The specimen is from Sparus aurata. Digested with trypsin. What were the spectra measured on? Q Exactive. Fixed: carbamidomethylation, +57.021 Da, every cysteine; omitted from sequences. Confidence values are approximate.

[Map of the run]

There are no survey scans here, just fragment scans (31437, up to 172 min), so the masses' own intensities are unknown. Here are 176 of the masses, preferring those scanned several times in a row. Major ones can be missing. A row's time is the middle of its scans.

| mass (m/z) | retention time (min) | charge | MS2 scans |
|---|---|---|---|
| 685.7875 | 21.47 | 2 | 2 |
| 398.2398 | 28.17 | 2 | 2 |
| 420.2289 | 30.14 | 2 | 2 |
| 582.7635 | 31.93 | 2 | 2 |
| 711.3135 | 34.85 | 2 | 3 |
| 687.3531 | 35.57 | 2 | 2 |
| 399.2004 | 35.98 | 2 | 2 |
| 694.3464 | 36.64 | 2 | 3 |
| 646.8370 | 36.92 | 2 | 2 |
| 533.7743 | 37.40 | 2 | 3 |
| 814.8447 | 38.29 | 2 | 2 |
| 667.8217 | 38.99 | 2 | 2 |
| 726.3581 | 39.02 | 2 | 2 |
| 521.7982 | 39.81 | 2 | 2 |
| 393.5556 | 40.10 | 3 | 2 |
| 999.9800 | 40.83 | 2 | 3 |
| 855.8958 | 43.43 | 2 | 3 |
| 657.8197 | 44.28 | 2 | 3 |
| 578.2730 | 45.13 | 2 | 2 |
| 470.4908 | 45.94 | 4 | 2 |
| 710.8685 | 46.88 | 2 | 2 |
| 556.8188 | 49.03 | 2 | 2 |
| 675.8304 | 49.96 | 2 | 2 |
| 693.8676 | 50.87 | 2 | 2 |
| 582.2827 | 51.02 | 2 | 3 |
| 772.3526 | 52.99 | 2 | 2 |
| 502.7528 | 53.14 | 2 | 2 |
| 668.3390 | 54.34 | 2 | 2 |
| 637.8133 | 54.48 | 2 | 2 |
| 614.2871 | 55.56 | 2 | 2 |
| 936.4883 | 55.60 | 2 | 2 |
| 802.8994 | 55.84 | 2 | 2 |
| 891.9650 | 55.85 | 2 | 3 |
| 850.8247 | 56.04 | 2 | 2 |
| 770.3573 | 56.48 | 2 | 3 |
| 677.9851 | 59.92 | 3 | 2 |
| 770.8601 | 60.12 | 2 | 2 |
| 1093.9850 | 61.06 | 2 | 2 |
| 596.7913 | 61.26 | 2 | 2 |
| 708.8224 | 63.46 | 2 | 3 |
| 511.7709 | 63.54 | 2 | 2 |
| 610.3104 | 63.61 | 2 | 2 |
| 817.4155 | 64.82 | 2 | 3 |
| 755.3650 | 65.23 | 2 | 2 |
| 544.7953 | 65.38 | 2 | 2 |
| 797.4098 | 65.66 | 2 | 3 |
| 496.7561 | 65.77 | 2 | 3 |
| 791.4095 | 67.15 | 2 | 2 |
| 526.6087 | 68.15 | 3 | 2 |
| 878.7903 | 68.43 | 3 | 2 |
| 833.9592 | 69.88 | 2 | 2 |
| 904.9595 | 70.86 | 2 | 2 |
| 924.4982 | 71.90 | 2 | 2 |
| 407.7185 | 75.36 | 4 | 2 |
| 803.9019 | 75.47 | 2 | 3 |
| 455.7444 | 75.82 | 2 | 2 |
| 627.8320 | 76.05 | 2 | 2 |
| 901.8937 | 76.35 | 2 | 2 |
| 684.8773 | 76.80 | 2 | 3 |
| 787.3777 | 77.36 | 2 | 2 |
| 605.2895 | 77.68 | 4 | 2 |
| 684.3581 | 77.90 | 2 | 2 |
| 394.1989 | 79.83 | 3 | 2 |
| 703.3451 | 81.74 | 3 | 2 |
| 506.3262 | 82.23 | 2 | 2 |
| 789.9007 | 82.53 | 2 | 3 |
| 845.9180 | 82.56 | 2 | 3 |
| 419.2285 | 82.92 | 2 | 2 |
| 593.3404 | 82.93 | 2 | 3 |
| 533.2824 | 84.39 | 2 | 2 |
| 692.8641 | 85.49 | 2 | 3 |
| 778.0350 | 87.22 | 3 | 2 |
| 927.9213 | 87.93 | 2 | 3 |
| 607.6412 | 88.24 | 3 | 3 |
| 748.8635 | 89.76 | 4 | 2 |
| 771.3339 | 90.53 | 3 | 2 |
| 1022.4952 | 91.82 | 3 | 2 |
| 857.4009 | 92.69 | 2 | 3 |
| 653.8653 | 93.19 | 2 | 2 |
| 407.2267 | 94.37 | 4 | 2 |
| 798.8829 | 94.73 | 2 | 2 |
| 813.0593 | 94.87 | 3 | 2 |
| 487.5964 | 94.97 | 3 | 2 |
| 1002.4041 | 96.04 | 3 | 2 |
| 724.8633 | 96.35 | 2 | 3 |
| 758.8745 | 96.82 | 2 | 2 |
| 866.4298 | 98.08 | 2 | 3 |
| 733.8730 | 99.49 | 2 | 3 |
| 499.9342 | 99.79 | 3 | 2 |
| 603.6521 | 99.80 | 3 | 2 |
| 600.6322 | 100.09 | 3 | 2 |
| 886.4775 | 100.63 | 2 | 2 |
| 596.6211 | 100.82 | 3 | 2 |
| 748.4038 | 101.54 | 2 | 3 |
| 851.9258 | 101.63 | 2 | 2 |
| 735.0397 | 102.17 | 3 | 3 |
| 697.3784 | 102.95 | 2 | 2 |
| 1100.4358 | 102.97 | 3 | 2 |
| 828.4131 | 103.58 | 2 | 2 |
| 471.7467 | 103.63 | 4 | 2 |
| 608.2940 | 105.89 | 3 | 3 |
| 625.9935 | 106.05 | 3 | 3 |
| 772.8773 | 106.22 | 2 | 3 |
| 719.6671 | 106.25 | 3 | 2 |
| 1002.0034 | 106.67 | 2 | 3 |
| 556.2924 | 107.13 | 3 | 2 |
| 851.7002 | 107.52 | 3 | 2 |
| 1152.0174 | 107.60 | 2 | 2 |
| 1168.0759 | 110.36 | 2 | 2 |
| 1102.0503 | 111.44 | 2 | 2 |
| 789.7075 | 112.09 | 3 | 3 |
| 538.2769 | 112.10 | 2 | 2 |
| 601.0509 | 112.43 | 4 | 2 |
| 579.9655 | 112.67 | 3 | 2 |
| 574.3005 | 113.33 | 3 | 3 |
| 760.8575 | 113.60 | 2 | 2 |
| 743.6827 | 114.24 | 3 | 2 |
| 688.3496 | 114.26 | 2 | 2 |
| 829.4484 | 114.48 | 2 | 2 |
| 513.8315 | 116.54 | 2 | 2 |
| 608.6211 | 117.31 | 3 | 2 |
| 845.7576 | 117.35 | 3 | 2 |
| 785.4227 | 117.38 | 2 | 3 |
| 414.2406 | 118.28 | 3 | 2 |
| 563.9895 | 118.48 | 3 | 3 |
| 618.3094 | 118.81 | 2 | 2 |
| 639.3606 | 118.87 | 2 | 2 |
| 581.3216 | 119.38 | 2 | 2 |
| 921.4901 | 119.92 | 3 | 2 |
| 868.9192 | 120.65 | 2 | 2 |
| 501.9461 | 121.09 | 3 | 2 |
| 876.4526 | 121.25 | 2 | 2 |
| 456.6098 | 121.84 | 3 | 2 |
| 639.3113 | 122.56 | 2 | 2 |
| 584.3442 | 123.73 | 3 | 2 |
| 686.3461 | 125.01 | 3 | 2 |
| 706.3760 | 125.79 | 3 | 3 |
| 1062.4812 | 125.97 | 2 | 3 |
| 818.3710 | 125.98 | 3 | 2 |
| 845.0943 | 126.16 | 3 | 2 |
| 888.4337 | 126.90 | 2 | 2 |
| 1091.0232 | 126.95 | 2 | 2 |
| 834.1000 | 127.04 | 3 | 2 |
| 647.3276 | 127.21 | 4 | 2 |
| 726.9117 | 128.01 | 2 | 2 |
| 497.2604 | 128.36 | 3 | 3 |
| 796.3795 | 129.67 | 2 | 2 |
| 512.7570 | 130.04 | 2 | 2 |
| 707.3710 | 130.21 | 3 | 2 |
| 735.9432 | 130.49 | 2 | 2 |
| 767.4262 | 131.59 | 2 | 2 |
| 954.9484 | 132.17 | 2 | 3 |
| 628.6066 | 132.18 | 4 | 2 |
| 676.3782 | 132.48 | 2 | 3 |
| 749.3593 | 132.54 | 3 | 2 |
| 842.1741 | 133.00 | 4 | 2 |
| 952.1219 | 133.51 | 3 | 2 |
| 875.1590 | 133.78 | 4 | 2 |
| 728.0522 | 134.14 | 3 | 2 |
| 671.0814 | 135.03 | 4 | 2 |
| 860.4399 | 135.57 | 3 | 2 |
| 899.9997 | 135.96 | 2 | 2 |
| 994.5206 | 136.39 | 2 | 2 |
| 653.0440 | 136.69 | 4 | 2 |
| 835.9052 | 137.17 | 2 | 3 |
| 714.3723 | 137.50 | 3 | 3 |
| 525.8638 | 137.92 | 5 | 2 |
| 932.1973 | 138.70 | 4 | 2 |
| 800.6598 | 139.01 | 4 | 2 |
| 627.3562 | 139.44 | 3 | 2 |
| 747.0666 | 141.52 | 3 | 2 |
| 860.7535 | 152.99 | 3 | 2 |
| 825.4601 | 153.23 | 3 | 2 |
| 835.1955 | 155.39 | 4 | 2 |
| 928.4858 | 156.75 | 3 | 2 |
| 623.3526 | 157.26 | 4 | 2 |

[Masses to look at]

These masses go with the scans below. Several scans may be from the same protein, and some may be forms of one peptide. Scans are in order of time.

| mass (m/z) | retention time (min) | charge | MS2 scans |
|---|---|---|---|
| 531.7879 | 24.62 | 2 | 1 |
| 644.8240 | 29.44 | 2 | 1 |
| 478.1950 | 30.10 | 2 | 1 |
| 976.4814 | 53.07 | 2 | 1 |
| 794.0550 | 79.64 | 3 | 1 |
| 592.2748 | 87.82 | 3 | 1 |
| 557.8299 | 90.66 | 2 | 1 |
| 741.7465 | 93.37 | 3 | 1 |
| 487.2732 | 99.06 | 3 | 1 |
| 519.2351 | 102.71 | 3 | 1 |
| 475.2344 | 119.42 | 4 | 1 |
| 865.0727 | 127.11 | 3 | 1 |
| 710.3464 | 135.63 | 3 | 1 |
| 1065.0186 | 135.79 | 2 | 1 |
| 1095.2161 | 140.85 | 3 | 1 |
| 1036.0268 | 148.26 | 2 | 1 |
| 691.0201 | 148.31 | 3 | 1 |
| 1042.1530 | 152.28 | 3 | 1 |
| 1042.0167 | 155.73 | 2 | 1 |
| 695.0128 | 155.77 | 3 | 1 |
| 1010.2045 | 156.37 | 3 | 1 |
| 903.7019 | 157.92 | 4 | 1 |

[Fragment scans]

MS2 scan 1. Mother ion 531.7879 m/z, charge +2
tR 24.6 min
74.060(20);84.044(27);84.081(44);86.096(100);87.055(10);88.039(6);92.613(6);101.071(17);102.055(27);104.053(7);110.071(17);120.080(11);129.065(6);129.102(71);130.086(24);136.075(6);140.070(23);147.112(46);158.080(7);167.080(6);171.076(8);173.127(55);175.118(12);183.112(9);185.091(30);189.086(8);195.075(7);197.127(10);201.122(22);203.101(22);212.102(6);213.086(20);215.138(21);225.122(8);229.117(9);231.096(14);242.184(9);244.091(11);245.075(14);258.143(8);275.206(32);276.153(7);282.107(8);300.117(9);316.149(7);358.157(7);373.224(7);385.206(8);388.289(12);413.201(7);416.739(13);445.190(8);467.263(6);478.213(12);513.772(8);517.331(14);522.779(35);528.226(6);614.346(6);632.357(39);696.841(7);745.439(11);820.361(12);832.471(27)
Annotated peaks: y1 +K = 147.112 | y2 +K = 275.206 | y3 +I = 388.289 | y4 +E = 517.331 | y5 +D = 632.357 | y6 +L = 745.439 | y6^2 = 373.224 | y7 +S = 832.471 | y7^2 = 416.739 | y8^2 +T = 467.263 | b2 +ET = 231.096 | y1-H2O = 129.102 | y1-NH3 = 130.086 | y5-H2O = 614.346 | b2-H2O = 213.086 | b3-H2O = 300.117 | b4-H2O = 413.201 | b5-H2O = 528.226 | a1 = 102.055 | a2 = 203.101 | prec-H2O^2 = 522.779 | internal TS-H2O = 171.076 | internal SL-CO = 173.127 | internal SL-H2O = 183.112 | internal TS = 189.086 | internal SL = 201.122 | internal LD = 229.117 | internal IK = 242.184 | internal DE = 245.075 | internal SLD = 316.149 | internal LDE = 358.157 | internal SLDE = 445.190 | imm T = 74.060 | imm E-H2O = 84.044 | imm K-NH3 = 84.081 | imm L/I = 86.096 | imm D = 88.039
Candidates:
1) ETSLDEIKK 99%
Protein: Stathmin (STMN1, A0A671W6H9)

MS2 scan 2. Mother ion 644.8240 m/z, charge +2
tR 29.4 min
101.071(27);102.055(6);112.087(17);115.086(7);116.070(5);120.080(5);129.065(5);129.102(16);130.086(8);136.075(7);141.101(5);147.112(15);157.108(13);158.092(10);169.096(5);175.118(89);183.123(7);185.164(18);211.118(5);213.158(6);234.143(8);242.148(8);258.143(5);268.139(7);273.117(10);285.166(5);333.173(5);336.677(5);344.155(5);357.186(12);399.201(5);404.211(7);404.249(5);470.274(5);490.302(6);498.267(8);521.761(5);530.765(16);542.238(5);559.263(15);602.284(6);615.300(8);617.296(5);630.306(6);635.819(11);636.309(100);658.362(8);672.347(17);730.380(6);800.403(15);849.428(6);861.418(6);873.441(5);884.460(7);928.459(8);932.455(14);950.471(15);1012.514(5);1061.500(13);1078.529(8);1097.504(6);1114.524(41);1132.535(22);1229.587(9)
Annotated peaks: y1 +R = 175.118 | y5 = 617.296 | y6 +L = 730.380 | y7 +M = 861.418 | y8 +A = 932.455 | y9 +E = 1061.500 | y10 +A = 1132.535 | b3 +RAE = 357.186 | b5 +AM = 559.263 | b6 +L = 672.347 | b6^2 = 336.677 | b7 +Q = 800.403 | b8 +Q = 928.459 | b10 +AD = 1114.524 | y1-H2O = 157.108 | y1-NH3 = 158.092 | y2-NH3 = 273.117 | y3-NH3 = 344.155 | b2-NH3 = 211.118 | b5-NH3 = 542.238 | b10-NH3 = 1097.504 | prec-H2O^2 = 635.819 | prec-NH3^2 = 636.309 | internal LQ = 242.148 | imm Q = 101.071 | imm E = 102.055 | imm R-NH3 = 112.087
Candidates:
1) RAEAMLQQADR 99%
Protein: Plastin-3 (PLS3, A0A671X3K8)

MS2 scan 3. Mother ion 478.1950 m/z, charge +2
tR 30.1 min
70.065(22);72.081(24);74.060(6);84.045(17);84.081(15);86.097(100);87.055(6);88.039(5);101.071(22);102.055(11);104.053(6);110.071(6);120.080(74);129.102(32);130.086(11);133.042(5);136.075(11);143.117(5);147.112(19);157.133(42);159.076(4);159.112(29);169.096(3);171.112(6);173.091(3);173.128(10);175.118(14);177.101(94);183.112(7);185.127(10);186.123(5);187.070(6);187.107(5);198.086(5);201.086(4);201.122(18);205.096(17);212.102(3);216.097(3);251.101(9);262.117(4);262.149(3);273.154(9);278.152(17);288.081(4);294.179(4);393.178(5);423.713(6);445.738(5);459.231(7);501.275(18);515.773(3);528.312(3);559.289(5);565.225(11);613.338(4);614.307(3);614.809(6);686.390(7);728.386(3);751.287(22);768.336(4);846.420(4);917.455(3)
Annotated peaks: y1 +K = 147.112 | y2 +M = 278.152 | y3 +D = 393.178 | y5 +GD = 565.225 | y7 +GE = 751.287 | b2 +GF = 205.096 | b3 +G = 262.117 | y1-H2O = 129.102 | y1-NH3 = 130.086 | a2 = 177.101 | internal GDD = 288.081 | imm E-H2O = 84.045 | imm K-NH3 = 84.081 | imm D = 88.039 | imm E = 102.055 | imm M = 104.053 | imm F = 120.080
Candidates:
1) GFGEGDDMK 99%
Protein: Plastin-3 (PLS3, A0A671X3K8)
Probably co-isolated: ALQSLACGKPTQR, 3+, precursor 477.26. Ions: y1 = 175.118 | b2 = 185.127 | y4 = 501.275 | y6 = 686.390 | y7 = 846.420 | y8 = 917.455

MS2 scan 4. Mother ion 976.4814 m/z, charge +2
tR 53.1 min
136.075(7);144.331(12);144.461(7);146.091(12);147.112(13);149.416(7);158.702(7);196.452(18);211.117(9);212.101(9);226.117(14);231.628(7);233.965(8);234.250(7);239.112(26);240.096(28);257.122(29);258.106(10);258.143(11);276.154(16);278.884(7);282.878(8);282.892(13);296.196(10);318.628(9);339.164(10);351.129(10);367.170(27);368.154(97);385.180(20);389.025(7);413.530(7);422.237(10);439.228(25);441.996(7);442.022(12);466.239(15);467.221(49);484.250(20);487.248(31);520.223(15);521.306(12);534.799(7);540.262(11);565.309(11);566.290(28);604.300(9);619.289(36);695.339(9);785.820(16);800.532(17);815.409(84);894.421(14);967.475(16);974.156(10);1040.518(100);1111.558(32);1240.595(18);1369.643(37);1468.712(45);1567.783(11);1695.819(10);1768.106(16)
Annotated peaks: no ion series assigned
Candidates: unidentified

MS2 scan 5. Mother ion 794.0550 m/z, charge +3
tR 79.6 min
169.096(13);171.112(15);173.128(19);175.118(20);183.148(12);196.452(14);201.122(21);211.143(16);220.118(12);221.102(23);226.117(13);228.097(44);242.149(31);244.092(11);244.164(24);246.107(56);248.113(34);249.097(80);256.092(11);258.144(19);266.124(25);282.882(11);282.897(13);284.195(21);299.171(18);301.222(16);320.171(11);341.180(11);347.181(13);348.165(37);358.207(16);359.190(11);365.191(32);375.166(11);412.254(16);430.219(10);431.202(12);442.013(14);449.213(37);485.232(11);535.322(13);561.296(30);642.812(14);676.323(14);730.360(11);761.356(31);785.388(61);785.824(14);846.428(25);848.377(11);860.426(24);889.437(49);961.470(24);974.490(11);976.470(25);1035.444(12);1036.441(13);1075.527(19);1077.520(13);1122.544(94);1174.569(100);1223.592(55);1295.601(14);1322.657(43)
Annotated peaks: y2 +PK = 244.164 | y3 +N = 358.207 | y7 = 761.356 | y8 +V = 860.426 | y9 +T = 961.470 | b3 +SSA = 246.107 | b4 +L = 359.190 | b3-H2O = 228.097 | b4-H2O = 341.180
Candidates:
1) SSALPAGSATPYNTTTVSNMANPK 90%
Protein: Double-stranded RNA-binding protein Staufen homolog 1 (STAU1, A0A671U064)

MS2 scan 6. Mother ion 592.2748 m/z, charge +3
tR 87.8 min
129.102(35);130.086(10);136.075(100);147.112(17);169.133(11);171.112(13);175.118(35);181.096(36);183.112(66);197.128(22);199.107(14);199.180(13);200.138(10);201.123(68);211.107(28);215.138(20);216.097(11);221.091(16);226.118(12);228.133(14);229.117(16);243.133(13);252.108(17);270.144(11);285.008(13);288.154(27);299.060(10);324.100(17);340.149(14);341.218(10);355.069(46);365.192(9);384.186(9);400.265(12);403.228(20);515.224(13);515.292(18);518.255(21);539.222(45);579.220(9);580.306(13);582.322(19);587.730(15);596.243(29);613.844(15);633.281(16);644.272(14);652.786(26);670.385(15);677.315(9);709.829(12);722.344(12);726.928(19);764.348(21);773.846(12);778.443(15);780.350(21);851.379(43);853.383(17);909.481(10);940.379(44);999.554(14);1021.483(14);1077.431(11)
Annotated peaks: y1 +R = 175.118 | y3 +VE = 403.228 | y4 +D = 518.255 | y5 +D = 633.281 | y6 +F = 780.350 | y7 +C = 940.379 | y8 +H = 1077.431 | y8^2 = 539.222 | y9^2 +N = 596.243 | y10^2 +L = 652.786 | y12^2 +EI = 773.846 | b2 +EV = 229.117 | y9-NH3^2 = 587.730 | y10-NH3^2 = 644.272 | b2-H2O = 211.107 | b3-H2O = 340.149 | a2 = 201.123 | internal ILN = 341.218 | internal LNH = 365.192
Candidates:
1) EVEILNHCFDDVER 99%
Protein: EPS8 signaling adaptor L1a (eps8l1a, A0A671W900)

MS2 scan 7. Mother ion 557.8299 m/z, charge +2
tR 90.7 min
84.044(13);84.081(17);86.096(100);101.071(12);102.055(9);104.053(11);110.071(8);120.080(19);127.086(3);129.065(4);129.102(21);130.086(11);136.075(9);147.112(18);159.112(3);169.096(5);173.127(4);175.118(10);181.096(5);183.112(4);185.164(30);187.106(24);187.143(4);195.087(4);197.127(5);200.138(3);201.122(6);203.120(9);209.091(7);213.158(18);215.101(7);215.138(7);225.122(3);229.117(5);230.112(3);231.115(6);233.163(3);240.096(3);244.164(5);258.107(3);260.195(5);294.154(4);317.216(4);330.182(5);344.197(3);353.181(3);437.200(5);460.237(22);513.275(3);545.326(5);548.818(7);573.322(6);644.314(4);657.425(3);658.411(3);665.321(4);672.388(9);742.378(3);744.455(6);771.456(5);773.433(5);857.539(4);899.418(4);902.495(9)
Annotated peaks: y1 +K = 147.112 | y4 +PSE = 460.237 | y5 +L = 573.322 | y6 +V = 672.388 | y7 +V = 771.456 | y8 +M = 902.495 | b2 +LV = 213.158 | b3 +M = 344.197 | y1-H2O = 129.102 | y1-NH3 = 130.086 | a2 = 185.164 | prec-H2O^2 = 548.818 | internal VM-CO = 203.120 | internal VM = 231.115 | internal VMV = 330.182 | imm E-H2O = 84.044 | imm K-NH3 = 84.081 | imm L/I = 86.096 | imm E = 102.055 | imm M = 104.053
Candidates:
1) LVMVVLPSEK 99%
Protein: THO complex subunit 2 (THOC2, A0A671YRM5)

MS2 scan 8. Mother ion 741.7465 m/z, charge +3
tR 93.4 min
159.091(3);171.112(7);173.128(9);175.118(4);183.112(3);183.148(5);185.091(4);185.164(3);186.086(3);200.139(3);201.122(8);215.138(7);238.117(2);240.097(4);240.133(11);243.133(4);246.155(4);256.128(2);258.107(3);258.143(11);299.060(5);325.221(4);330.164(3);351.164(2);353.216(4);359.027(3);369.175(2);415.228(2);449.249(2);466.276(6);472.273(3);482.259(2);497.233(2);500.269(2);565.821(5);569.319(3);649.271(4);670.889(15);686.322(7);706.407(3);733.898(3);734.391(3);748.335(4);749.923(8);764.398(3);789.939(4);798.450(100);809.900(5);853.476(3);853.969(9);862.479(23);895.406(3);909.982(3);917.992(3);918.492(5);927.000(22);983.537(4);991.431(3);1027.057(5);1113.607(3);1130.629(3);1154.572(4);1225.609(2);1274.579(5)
Annotated peaks: y1 +R = 175.118 | y4 +PPP = 466.276 | y7 +PSN = 764.398 | y10 +PLR = 1130.629 | y10^2 = 565.821 | y12^2 +PL = 670.889 | y13^2 +A = 706.407 | y14^2 +S = 749.923 | y15^2 +P = 798.450 | y16^2 +Q = 862.479 | y17^2 +E = 927.000 | y18^2 +L = 983.537 | y19^2 +S = 1027.057 | b2 +GL = 171.112 | b3 +S = 258.143 | b5 +LE = 500.269 | y4-NH3 = 449.249 | y10-NH3 = 1113.607 | y15-NH3^2 = 789.939 | y16-H2O^2 = 853.476 | y16-NH3^2 = 853.969 | y17-H2O^2 = 917.992 | y17-NH3^2 = 918.492 | b3-H2O = 240.133 | b4-H2O = 353.216 | b5-H2O = 482.259 | a5 = 472.273 | internal LS-CO = 173.128 | internal LS-H2O = 183.112 | internal PS = 185.091 | internal LS = 201.122 | internal LE-CO = 215.138 | internal PSA-H2O = 238.117 | internal EQ-H2O = 240.097 | internal LE = 243.133 | internal PSA = 256.128 | internal EQ = 258.107 | internal SLE = 330.164
Candidates:
1) GLSLEQPSAPLPLRPSNPPPR 99%
Protein: Multivesicular body subunit 12A (mvb12a, A0A671WEV6)

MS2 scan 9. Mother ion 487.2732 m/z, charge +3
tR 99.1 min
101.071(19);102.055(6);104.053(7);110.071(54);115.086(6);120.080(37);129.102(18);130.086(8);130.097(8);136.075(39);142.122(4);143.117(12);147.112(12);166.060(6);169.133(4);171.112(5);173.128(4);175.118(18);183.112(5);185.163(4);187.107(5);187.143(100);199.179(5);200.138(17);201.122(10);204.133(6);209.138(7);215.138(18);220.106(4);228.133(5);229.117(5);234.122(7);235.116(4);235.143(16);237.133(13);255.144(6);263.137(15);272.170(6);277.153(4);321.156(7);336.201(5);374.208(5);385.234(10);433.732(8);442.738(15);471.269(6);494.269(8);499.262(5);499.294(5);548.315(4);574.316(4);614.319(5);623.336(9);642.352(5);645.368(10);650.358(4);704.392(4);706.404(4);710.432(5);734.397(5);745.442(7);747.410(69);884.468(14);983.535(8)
Annotated peaks: y1 +R = 175.118 | y5 = 650.358 | y6 +P = 747.410 | y6^2 = 374.208 | y7 +H = 884.468 | y7^2 = 442.738 | y8 +V = 983.535 | y10^2 +YV = 623.336 | b2 +TL = 215.138 | y7-H2O^2 = 433.732 | a2 = 187.143 | internal VH-CO = 209.138 | internal HP = 235.116 | internal YV-CO = 235.143 | internal VH = 237.133 | internal YV = 263.137 | internal LY = 277.153 | internal VVH = 336.201 | internal YVVH = 499.262 | imm H = 110.071 | imm F = 120.080 | imm Y = 136.075
Candidates:
1) TLYVVHPTNFIR 99%
Protein: Rho GTPase activating protein 8 (ARHGAP8, A0A671WQM0)

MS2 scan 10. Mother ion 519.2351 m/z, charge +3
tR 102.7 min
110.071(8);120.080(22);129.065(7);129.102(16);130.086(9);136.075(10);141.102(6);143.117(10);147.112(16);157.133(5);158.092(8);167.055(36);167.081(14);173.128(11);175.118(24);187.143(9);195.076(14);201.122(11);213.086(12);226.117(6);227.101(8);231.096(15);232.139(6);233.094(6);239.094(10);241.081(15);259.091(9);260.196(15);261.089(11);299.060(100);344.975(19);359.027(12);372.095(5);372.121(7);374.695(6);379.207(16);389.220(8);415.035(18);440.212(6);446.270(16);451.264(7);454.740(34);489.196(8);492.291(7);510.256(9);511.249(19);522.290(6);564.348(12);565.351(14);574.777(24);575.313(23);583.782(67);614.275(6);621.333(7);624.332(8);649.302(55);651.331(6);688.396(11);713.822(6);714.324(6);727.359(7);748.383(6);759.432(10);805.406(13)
Annotated peaks: y1 +R = 175.118 | y2 +G = 232.139 | y3 +F = 379.207 | y4 +I = 492.291 | y5 +E = 621.333 | y6^2 +R = 389.220 | y7^2 +M = 454.740 | y9^2 +EE = 583.782 | y10^2 +M = 649.302 | y11^2 +E = 713.822 | b2 +EE = 259.091 | y1-NH3 = 158.092 | y8-H2O^2 = 510.256 | y9-H2O^2 = 574.777 | b2-H2O = 241.081 | b3-H2O = 372.121 | a2 = 231.096 | imm F = 120.080 | y11^2 M+1 = 714.324
Candidates:
1) EEMEEMREIFGR 99%
Protein: Plastin-3 (PLS3, A0A671X3K8)
Probably co-isolated: APEVNIEGPEFDIK, 3+, precursor 519.93. Ions: y1 = 147.112 | y2 = 260.196 | b5 = 511.249 | y4 = 522.290 | b6 = 624.332 | y5 = 651.331 | y6 = 748.383 | y7 = 805.406

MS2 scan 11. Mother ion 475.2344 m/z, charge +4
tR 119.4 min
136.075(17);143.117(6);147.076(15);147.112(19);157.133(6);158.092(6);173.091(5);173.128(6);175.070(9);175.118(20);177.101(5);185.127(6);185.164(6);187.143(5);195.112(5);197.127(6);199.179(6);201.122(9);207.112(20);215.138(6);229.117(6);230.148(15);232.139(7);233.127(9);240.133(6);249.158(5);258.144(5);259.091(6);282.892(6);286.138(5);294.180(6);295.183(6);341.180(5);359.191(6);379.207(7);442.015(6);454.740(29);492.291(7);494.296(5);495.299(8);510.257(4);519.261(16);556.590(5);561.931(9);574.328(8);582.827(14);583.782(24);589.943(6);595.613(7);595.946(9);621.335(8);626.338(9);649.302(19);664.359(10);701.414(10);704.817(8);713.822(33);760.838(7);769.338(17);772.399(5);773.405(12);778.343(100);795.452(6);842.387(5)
Relative to scan 10, this peptide measures about 342.23 Da heavier. Recurring here: that scan's y2, y3, y4, y5, y7^2, y9^2, y10^2 and y11^2.
Annotated peaks: y1 +R = 175.118 | y2 +G = 232.139 | y3 +F = 379.207 | y4 +I = 492.291 | y5 +E = 621.335 | y7^2 +MR = 454.740 | y8^2 +E = 519.261 | y9^2 +E = 583.782 | y10^2 +M = 649.302 | y11^2 +E = 713.822 | y12^2 +E = 778.343 | y13^2 +K = 842.387 | y13^3 = 561.931 | y14^3 +T = 595.613 | b2 +IT = 215.138 | y1-NH3 = 158.092 | y8-H2O^2 = 510.257 | y11-H2O^2 = 704.817 | y12-H2O^2 = 769.338 | b2-H2O = 197.127 | a2 = 187.143 | internal TK = 230.148 | internal KE-H2O = 240.133 | internal KE = 258.144 | internal EE = 259.091 | internal TKE-H2O = 341.180 | internal TKE = 359.191 | y14^3 M+1 = 595.946
Candidates:
1) ITKEEMEEMREIFGR 99%
Protein: Plastin-3 (PLS3, A0A671X3K8)

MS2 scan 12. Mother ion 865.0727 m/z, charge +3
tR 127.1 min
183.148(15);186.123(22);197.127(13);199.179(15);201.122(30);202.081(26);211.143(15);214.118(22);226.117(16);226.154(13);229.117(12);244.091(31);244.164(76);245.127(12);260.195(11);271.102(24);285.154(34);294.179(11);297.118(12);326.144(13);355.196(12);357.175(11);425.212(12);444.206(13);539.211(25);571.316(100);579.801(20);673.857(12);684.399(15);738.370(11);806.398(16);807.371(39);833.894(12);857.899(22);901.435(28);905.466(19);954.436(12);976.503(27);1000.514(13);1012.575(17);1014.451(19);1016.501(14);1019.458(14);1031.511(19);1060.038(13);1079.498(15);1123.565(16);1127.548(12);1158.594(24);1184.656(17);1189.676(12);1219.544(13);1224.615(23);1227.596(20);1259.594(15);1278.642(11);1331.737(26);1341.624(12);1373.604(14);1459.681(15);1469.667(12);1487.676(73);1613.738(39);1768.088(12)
Annotated peaks: y7 = 806.398 | y8 +V = 905.466 | y9 +A = 976.503 | y10 +F = 1123.565 | y11 +T = 1224.615 | y16^2 = 954.436 | b2 +SL = 201.122 | b4 +QD = 444.206
Candidates:
1) SLQDIENEYNYTFAVEESASKR 90%
Protein: Multivesicular body subunit 12A (mvb12a, A0A671WEV6)

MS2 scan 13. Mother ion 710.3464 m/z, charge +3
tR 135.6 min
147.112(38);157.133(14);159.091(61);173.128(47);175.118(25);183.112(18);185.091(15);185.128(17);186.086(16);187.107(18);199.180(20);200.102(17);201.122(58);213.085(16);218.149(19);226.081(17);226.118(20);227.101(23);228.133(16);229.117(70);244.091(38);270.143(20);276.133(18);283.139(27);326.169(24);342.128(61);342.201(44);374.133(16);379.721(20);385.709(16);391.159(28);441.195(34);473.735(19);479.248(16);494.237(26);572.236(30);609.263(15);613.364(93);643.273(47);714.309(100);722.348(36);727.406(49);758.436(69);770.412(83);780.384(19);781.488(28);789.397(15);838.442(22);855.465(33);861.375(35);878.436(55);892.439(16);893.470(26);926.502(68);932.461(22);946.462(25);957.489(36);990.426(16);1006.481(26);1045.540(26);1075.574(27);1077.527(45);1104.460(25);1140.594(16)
Annotated peaks: y1 +K = 147.112 | y2 +A = 218.149 | y6 = 613.364 | y7 +N = 727.406 | y8 +Q = 855.465 | y9 +A = 926.502 | y11 +DV = 1140.594 | b2 +DP = 213.085 | b3 +E = 342.128 | b4 +V = 441.195 | b5 +M = 572.236 | b6 +A = 643.273 | b7 +A = 714.309 | b8 +F = 861.375 | b10 +QD = 1104.460 | y2-NH3 = 201.122 | y8-NH3 = 838.442 | a2 = 185.091 | internal IA-CO = 157.133 | internal IA = 185.128 | internal AN = 186.086 | internal AQ = 200.102 | internal PE = 227.101 | internal NI = 228.133 | internal EV = 229.117 | internal QD = 244.091 | internal FQ = 276.133 | internal NPA = 283.139 | internal PEV = 326.169 | internal FQD = 391.159
Candidates:
1) DPEVMAAFQDVAQNPANIAK 99%
Protein: ST13 Hsp70 interacting protein (st13, A0A671VZB6)

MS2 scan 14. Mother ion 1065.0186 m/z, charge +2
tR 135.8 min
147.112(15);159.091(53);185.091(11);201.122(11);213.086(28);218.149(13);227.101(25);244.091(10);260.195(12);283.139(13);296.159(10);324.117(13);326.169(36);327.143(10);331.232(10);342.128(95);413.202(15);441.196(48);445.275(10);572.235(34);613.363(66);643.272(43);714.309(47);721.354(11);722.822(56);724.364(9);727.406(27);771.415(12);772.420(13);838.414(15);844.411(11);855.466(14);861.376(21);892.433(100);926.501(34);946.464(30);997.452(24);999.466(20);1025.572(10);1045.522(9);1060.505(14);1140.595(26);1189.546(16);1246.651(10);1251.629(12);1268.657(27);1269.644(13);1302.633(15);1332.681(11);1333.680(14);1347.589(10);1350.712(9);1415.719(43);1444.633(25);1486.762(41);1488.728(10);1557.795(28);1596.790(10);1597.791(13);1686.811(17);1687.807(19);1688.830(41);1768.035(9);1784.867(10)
The same neutral mass as scan 13, at another charge and at about the same time. Recurring here: scan 13's b8, y1, y2, y6, y7, y8, y9 and y11.
Annotated peaks: y1 +K = 147.112 | y2 +A = 218.149 | y3 +I = 331.232 | y4 +N = 445.275 | y6 +PA = 613.363 | y7 +N = 727.406 | y8 +Q = 855.466 | y9 +A = 926.501 | y10 +V = 1025.572 | y11 +D = 1140.595 | y12 +Q = 1268.657 | y13 +F = 1415.719 | y14 +A = 1486.762 | y15 +A = 1557.795 | y16 +M = 1688.830 | b2 +DP = 213.086 | b3 +E = 342.128 | b4 +V = 441.196 | b5 +M = 572.235 | b6 +A = 643.272 | b7 +A = 714.309 | b8 +F = 861.376 | y2-NH3 = 201.122 | y12-NH3 = 1251.629 | b3-H2O = 324.117 | a2 = 185.091 | a4 = 413.202 | internal PE = 227.101 | internal QD = 244.091 | internal NPA = 283.139 | internal PEV = 326.169
Candidates:
1) DPEVMAAFQDVAQNPANIAK 99%
Protein: ST13 Hsp70 interacting protein (st13, A0A671VZB6)

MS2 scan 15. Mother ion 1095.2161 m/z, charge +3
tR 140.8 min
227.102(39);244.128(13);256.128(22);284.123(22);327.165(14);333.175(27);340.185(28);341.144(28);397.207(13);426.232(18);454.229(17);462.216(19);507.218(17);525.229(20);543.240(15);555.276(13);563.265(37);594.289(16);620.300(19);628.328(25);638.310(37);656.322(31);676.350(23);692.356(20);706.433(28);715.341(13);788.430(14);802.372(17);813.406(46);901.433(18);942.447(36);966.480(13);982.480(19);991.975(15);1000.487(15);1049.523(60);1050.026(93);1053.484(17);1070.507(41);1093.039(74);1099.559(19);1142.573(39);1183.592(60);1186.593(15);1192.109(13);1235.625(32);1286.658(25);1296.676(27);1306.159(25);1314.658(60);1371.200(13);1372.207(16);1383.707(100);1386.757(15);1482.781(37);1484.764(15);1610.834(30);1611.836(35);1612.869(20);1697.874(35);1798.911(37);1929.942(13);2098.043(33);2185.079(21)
Annotated peaks: y3 +GEK = 333.175 | y4 +E = 462.216 | y5 +T = 563.265 | y6 +L = 676.350 | y7 +H = 813.406 | y8 +E = 942.447 | y9 +Q = 1070.507 | y10 +L = 1183.592 | y11 +L = 1296.676 | y12 +S = 1383.707 | y12^2 = 692.356 | y13 +V = 1482.781 | y15 +GA = 1610.834 | y16 +S = 1697.874 | y17 +T = 1798.911 | y18 +M = 1929.942 | y20 +PA = 2098.043 | y20^2 = 1049.523 | y21 +S = 2185.079 | y21^2 = 1093.039 | y22^2 +V = 1142.573 | y23^2 +V = 1192.109 | y24^2 +S = 1235.625 | y26^2 +GT = 1314.658 | y27^2 +L = 1371.200 | b6 = 543.240 | b7 +L = 656.322 | b11 = 1000.487 | b12 +V = 1099.559 | b13 +S = 1186.593 | y9-NH3 = 1053.484 | b6-H2O = 525.229 | b7-H2O = 638.310 | b11-H2O = 982.480 | a7 = 628.328 | internal PE = 227.102 | internal SPA = 256.128 | internal GPE = 284.123 | internal PEL = 340.185 | internal GGPE = 341.144 | internal GPEL = 397.207 | y20^2 M+1 = 1050.026 | y15 M+1 = 1611.836
Candidates:
1) TTGGPELGTSVVSPAMTSGAVSLLQEHLTEGEK 99%
Protein: EPS8 signaling adaptor L1a (eps8l1a, A0A671W900)

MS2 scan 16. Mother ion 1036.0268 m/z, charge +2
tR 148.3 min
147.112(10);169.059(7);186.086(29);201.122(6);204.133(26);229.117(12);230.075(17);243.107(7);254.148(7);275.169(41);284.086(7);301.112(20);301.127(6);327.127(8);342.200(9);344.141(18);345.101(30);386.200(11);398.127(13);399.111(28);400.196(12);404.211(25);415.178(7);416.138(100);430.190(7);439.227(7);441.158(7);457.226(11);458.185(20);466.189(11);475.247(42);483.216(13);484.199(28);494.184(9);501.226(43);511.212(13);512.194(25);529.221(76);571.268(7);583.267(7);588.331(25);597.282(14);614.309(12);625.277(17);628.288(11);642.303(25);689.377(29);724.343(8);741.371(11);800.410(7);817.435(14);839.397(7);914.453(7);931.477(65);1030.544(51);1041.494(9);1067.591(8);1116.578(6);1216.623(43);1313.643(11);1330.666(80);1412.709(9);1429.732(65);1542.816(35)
Annotated peaks: y1 +K = 147.112 | y2 +G = 204.133 | y3 +A = 275.169 | y4 +E = 404.211 | y5 +A = 475.247 | y6 +L = 588.331 | y7 +T = 689.377 | y8 +Q = 817.435 | y9 +N = 931.477 | y10 +V = 1030.544 | y11 +W = 1216.623 | y12 +N = 1330.666 | y13 +V = 1429.732 | y14 +I = 1542.816 | b2 +AN = 186.086 | b3 +D = 301.112 | b4 +D = 416.138 | b5 +I = 529.221 | b6 +I = 642.303 | b7 +V = 741.371 | b9 +NW = 1041.494 | y4-H2O = 386.200 | y8-NH3 = 800.410 | y9-NH3 = 914.453 | y12-NH3 = 1313.643 | y13-NH3 = 1412.709 | b2-NH3 = 169.059 | b3-NH3 = 284.086 | b4-H2O = 398.127 | b4-NH3 = 399.111 | b5-H2O = 511.212 | b5-NH3 = 512.194 | b6-NH3 = 625.277 | b7-NH3 = 724.343 | a5 = 501.226 | a6 = 614.309 | internal DI-CO = 201.122 | internal DI = 229.117 | internal ND = 230.075 | internal NQ = 243.107 | internal NW = 301.127 | internal DII = 342.200 | internal DDI = 344.141 | internal NDD = 345.101 | internal VNW = 400.196 | internal DDII = 457.226 | internal NDDI = 458.185
Candidates:
1) ANDDIIVNWVNQTLAEAGK 98%
Protein: Plastin-3 (PLS3, A0A671X3K8)

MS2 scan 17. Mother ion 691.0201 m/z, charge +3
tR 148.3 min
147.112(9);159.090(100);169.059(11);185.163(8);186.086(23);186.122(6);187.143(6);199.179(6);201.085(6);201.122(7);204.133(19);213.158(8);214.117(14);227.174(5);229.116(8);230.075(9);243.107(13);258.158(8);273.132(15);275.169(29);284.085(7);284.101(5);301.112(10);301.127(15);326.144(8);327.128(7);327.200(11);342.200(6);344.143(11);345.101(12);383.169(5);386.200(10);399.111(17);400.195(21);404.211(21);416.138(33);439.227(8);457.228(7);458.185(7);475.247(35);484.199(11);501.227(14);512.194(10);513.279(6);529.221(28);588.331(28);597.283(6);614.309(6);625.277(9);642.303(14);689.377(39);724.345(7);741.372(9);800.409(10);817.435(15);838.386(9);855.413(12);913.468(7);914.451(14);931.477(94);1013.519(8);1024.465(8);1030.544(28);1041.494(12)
Same neutral mass as scan 16, at another charge and at about the same time. Shared peaks include scan 16's y3, y4, y5, y6, y7, y8, y9 and y10.
Annotated peaks: y1 +K = 147.112 | y2 +G = 204.133 | y3 +A = 275.169 | y4 +E = 404.211 | y5 +A = 475.247 | y6 +L = 588.331 | y7 +T = 689.377 | y8 +Q = 817.435 | y9 +N = 931.477 | y10 +V = 1030.544 | b2 +AN = 186.086 | b3 +D = 301.112 | b4 +D = 416.138 | b5 +I = 529.221 | b6 +I = 642.303 | b7 +V = 741.372 | b8 +N = 855.413 | b9 +W = 1041.494 | y2-H2O = 186.122 | y4-H2O = 386.200 | y8-NH3 = 800.409 | y9-H2O = 913.468 | y9-NH3 = 914.451 | y10-NH3 = 1013.519 | b2-NH3 = 169.059 | b3-NH3 = 284.085 | b4-NH3 = 399.111 | b5-NH3 = 512.194 | b6-NH3 = 625.277 | b7-NH3 = 724.345 | b8-NH3 = 838.386 | b9-NH3 = 1024.465 | a5 = 501.227 | a6 = 614.309 | internal IV-CO = 185.163 | internal II-CO = 199.179 | internal AE = 201.085 | internal DI-CO = 201.122 | internal IV = 213.158 | internal VN = 214.117 | internal II = 227.174 | internal DI = 229.116 | internal ND = 230.075 | internal NQ = 243.107 | internal NW-CO = 273.132 | internal NW = 301.127 | internal IVN = 327.200 | internal DII = 342.200 | internal DDI = 344.143 | internal NDD = 345.101 | internal VNW = 400.195 | internal DDII = 457.228 | internal NDDI = 458.185 | internal IVNW = 513.279 | imm W = 159.090
Candidates:
1) ANDDIIVNWVNQTLAEAGK 99%
Protein: Plastin-3 (PLS3, A0A671X3K8)

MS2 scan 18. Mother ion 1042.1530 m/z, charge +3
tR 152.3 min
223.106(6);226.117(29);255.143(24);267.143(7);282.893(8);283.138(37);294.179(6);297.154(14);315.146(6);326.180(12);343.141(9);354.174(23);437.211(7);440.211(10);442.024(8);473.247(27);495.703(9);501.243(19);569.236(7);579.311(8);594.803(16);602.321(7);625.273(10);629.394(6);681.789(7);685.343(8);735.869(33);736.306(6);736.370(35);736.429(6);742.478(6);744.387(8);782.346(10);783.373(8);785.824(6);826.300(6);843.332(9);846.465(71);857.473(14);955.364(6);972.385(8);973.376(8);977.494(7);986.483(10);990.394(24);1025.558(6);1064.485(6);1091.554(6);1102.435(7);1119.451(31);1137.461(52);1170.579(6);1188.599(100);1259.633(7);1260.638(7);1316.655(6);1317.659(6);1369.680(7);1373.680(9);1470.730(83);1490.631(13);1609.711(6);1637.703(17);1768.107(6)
Annotated peaks: y5 = 579.311 | y8 +PGL = 846.465 | y11 +GGM = 1091.554 | y12 +P = 1188.599 | y12^2 = 594.803 | y13 +A = 1259.633 | y14 +G = 1316.655 | y15 +G = 1373.680 | y16 +P = 1470.730 | y16^2 = 735.869 | b13 = 843.332 | b14 +F = 990.394 | b15 +F = 1137.461 | y12-H2O = 1170.579 | b13-NH3 = 826.300 | b14-H2O = 972.385 | b14-NH3 = 973.376 | b15-H2O = 1119.451 | internal GAP = 226.117 | internal PGGA = 283.138 | internal PGGM = 343.141 | internal PGGAPG = 437.211 | internal PGLGD = 440.211 | y16^2 M+1 = 736.370 | y13 M+1 = 1260.638 | y14 M+1 = 1317.659
Candidates:
1) QSGGGGGGGGGGGFFP(ox)GAAGFPGGAPGGMPGLGDFLK isolated at M+1 90%
Protein: ST13 Hsp70 interacting protein (st13, A0A671VZB6)

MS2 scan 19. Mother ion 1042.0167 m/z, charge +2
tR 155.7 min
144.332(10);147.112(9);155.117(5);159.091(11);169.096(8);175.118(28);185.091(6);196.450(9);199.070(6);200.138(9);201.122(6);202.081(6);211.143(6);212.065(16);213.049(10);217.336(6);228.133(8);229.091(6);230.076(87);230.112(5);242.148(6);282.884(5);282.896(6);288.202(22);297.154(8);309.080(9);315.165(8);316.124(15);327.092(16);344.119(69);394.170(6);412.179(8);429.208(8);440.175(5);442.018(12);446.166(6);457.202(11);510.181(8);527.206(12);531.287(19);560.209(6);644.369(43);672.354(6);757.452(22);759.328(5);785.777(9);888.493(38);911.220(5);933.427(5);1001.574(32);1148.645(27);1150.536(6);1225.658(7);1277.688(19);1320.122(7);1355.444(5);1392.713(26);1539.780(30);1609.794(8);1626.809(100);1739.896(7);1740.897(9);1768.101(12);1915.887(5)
Annotated peaks: y1 +R = 175.118 | y2 +L = 288.202 | y4 +NE = 531.287 | y5 +L = 644.369 | y6 +I = 757.452 | y7 +M = 888.493 | y8 +L = 1001.574 | y9 +F = 1148.645 | y10 +E = 1277.688 | y11 +D = 1392.713 | y12 +F = 1539.780 | y13 +S = 1626.809 | y14 +I = 1739.896 | b2 +DN = 230.076 | b3 +N = 344.119 | b4 +I = 457.202 | y13-NH3 = 1609.794 | b2-H2O = 212.065 | b2-NH3 = 213.049 | b3-NH3 = 327.092 | b4-NH3 = 440.175 | b5-NH3 = 527.206 | a2 = 202.081 | a3 = 316.124 | a4 = 429.208 | internal NI-CO = 200.138 | internal IS = 201.122 | internal NI = 228.133 | internal NN = 229.091 | internal NIS-H2O = 297.154 | internal NIS = 315.165 | y14 M+1 = 1740.897
Candidates:
1) DNNISFDEFLMILNELR 99%
Protein: Plastin-3 (PLS3, A0A671X3K8)

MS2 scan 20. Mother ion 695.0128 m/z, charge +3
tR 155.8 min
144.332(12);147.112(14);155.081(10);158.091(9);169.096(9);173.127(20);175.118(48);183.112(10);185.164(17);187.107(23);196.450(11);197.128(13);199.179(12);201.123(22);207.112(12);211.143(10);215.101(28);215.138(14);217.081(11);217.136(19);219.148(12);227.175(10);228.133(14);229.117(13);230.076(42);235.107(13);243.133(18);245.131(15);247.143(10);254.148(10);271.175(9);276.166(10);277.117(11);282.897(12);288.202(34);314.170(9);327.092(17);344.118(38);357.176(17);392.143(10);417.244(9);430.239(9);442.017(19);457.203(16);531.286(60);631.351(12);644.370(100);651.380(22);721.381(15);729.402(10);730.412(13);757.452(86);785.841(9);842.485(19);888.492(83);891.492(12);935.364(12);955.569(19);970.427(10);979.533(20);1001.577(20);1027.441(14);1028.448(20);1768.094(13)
The same neutral mass as scan 19, in a different charge state and at about the same time. The peaks in common include scan 19's b4, y1, y2, y4, y5, y6, y7 and y8.
Annotated peaks: y1 +R = 175.118 | y2 +L = 288.202 | y3 +E = 417.244 | y4 +N = 531.286 | y5 +L = 644.370 | y6 +I = 757.452 | y7 +M = 888.492 | y8 +L = 1001.577 | b2 +DN = 230.076 | b3 +N = 344.118 | b4 +I = 457.203 | b8 = 935.364 | y1-NH3 = 158.091 | y2-NH3 = 271.175 | b3-NH3 = 327.092 | internal IS-CO = 173.127 | internal IS-H2O = 183.112 | internal IL-CO = 199.179 | internal IS = 201.123 | internal SF-CO = 207.112 | internal EL-CO = 215.138 | internal LM-CO = 217.136 | internal IL = 227.175 | internal NI = 228.133 | internal SF = 235.107 | internal EL = 243.133 | internal LM = 245.131 | internal EF = 277.117 | internal LNE = 357.176 | internal FDE = 392.143
Candidates:
1) DNNISFDEFLMILNELR 99%
Protein: Plastin-3 (PLS3, A0A671X3K8)

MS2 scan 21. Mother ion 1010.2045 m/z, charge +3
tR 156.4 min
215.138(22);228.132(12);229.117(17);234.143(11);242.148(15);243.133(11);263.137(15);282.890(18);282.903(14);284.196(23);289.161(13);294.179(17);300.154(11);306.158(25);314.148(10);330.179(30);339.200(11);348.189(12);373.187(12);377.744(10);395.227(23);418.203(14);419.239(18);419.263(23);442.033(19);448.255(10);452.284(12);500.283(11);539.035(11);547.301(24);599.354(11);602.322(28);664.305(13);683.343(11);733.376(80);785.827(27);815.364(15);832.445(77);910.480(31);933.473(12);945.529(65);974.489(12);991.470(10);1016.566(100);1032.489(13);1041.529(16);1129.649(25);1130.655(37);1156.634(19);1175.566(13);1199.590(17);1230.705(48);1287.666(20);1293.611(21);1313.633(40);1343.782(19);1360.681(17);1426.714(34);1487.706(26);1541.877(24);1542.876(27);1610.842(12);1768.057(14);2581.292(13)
Annotated peaks: y2 +MR = 306.158 | y3 +L = 419.239 | y4 +Q = 547.301 | y5 +W = 733.376 | y6 +V = 832.445 | y7 +L = 945.529 | y8 +A = 1016.566 | y9 +L = 1129.649 | y10 +T = 1230.705 | y11 +L = 1343.782 | y13 +PT = 1541.877 | b3 +FSL = 348.189 | b10 = 974.489 | b15 = 1487.706 | b3-H2O = 330.179 | b6-H2O = 599.354 | internal TL = 215.138 | internal LN = 228.132 | internal DL = 229.117 | internal QL = 242.148 | internal ALV = 284.196 | internal QLM = 373.187 | y13 M+1 = 1542.876
Candidates:
1) FSLVGIGGQDLNDGNPTLTLALVWQLMR 90%
Protein: Plastin-3 (PLS3, A0A671X3K8)

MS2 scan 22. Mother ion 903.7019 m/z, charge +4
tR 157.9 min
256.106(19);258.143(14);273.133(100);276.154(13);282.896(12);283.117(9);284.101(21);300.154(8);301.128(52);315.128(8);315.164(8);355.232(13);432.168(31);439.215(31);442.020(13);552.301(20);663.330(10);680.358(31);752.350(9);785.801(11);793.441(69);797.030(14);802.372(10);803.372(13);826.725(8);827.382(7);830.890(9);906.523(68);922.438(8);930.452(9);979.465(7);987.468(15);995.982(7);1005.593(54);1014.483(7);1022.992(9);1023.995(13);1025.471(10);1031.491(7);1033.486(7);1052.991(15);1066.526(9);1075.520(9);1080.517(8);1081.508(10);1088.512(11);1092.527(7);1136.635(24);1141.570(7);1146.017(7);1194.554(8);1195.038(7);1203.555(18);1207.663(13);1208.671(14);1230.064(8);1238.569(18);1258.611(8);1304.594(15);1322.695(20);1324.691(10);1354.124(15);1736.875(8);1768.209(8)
Annotated peaks: y2 +EK = 276.154 | y3 +Y = 439.215 | y4 +L = 552.301 | y5 +Q = 680.358 | y6 +L = 793.441 | y7 +I = 906.523 | y8 +V = 1005.593 | y9 +M = 1136.635 | y10 +A = 1207.663 | y11 +D = 1322.695 | b2 +NW = 301.128 | b3 +M = 432.168 | b19^2 = 1081.508 | b21^3 +QD = 802.372 | b22^2 +A = 1238.569 | y2-H2O = 258.143 | y5-NH3 = 663.330 | y18-NH3^2 = 1066.526 | b2-H2O = 283.117 | b2-NH3 = 284.101 | b22-NH3^2 = 1230.064 | a2 = 273.133 | internal QDA = 315.128 | internal NSL = 315.164 | internal ILQ = 355.232 | y10 M+1 = 1208.671
Candidates:
1) NWMNSLGVNPHVNHLYGDLQDAMVILQLYEK 90%
Protein: Plastin-3 (PLS3, A0A671X3K8)

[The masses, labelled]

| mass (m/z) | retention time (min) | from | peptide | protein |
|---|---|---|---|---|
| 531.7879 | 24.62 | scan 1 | ETSLDEIKK | STMN1 |
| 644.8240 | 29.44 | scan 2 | RAEAMLQQADR | PLS3 |
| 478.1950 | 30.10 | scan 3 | GFGEGDDMK | PLS3 |
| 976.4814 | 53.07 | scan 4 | not assigned | - |
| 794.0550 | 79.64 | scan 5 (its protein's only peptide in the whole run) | SSALPAGSATPYNTTTVSNMANPK | STAU1 (rests on one peptide) |
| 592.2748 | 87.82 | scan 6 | EVEILNHCFDDVER | eps8l1a |
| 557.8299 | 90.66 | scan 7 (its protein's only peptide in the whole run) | LVMVVLPSEK | THOC2 (rests on one peptide) |
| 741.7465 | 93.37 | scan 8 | GLSLEQPSAPLPLRPSNPPPR | mvb12a |
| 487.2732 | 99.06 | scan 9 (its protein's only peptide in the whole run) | TLYVVHPTNFIR | ARHGAP8 (rests on one peptide) |
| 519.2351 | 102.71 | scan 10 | EEMEEMREIFGR | PLS3 |
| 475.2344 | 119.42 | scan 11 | ITKEEMEEMREIFGR | PLS3 |
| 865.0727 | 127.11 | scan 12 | SLQDIENEYNYTFAVEESASKR | mvb12a |
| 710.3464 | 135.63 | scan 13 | DPEVMAAFQDVAQNPANIAK | st13 |
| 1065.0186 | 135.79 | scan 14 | DPEVMAAFQDVAQNPANIAK | st13 |
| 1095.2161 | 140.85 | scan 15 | TTGGPELGTSVVSPAMTSGAVSLLQEHLTEGEK | eps8l1a |
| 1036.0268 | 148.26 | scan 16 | ANDDIIVNWVNQTLAEAGK | PLS3 |
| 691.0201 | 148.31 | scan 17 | ANDDIIVNWVNQTLAEAGK | PLS3 |
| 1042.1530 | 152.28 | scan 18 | QSGGGGGGGGGGGFFP(ox)GAAGFPGGAPGGMPGLGDFLK isolated at M+1 | st13 |
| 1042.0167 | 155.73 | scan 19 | DNNISFDEFLMILNELR | PLS3 |
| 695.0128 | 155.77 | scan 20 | DNNISFDEFLMILNELR | PLS3 |
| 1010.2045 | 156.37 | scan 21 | FSLVGIGGQDLNDGNPTLTLALVWQLMR | PLS3 |
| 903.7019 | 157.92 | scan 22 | NWMNSLGVNPHVNHLYGDLQDAMVILQLYEK | PLS3 |

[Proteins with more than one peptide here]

- Scans 2, 3, 10, 11, 16, 17, 19, 20, 21 and 22: 8 peptides of Plastin-3 (PLS3, A0A671X3K8). These scans cover residues 9-23, 65-81, 323-342, 401-431, 472-499 and 515-533 of its 627 residues.
- Scans 6 and 15: 2 peptides of EPS8 signaling adaptor L1a (eps8l1a, A0A671W900). These scans cover residues 57-70 and 163-195 of its 540 residues.
- Scans 8 and 12: 2 peptides of Multivesicular body subunit 12A (mvb12a, A0A671WEV6). These scans cover residues 212-232 and 298-319 of its 333 residues.
- Scans 13, 14 and 18: 2 peptides of ST13 Hsp70 interacting protein (st13, A0A671VZB6). These scans cover residues 277-313 and 323-342 of its 366 residues.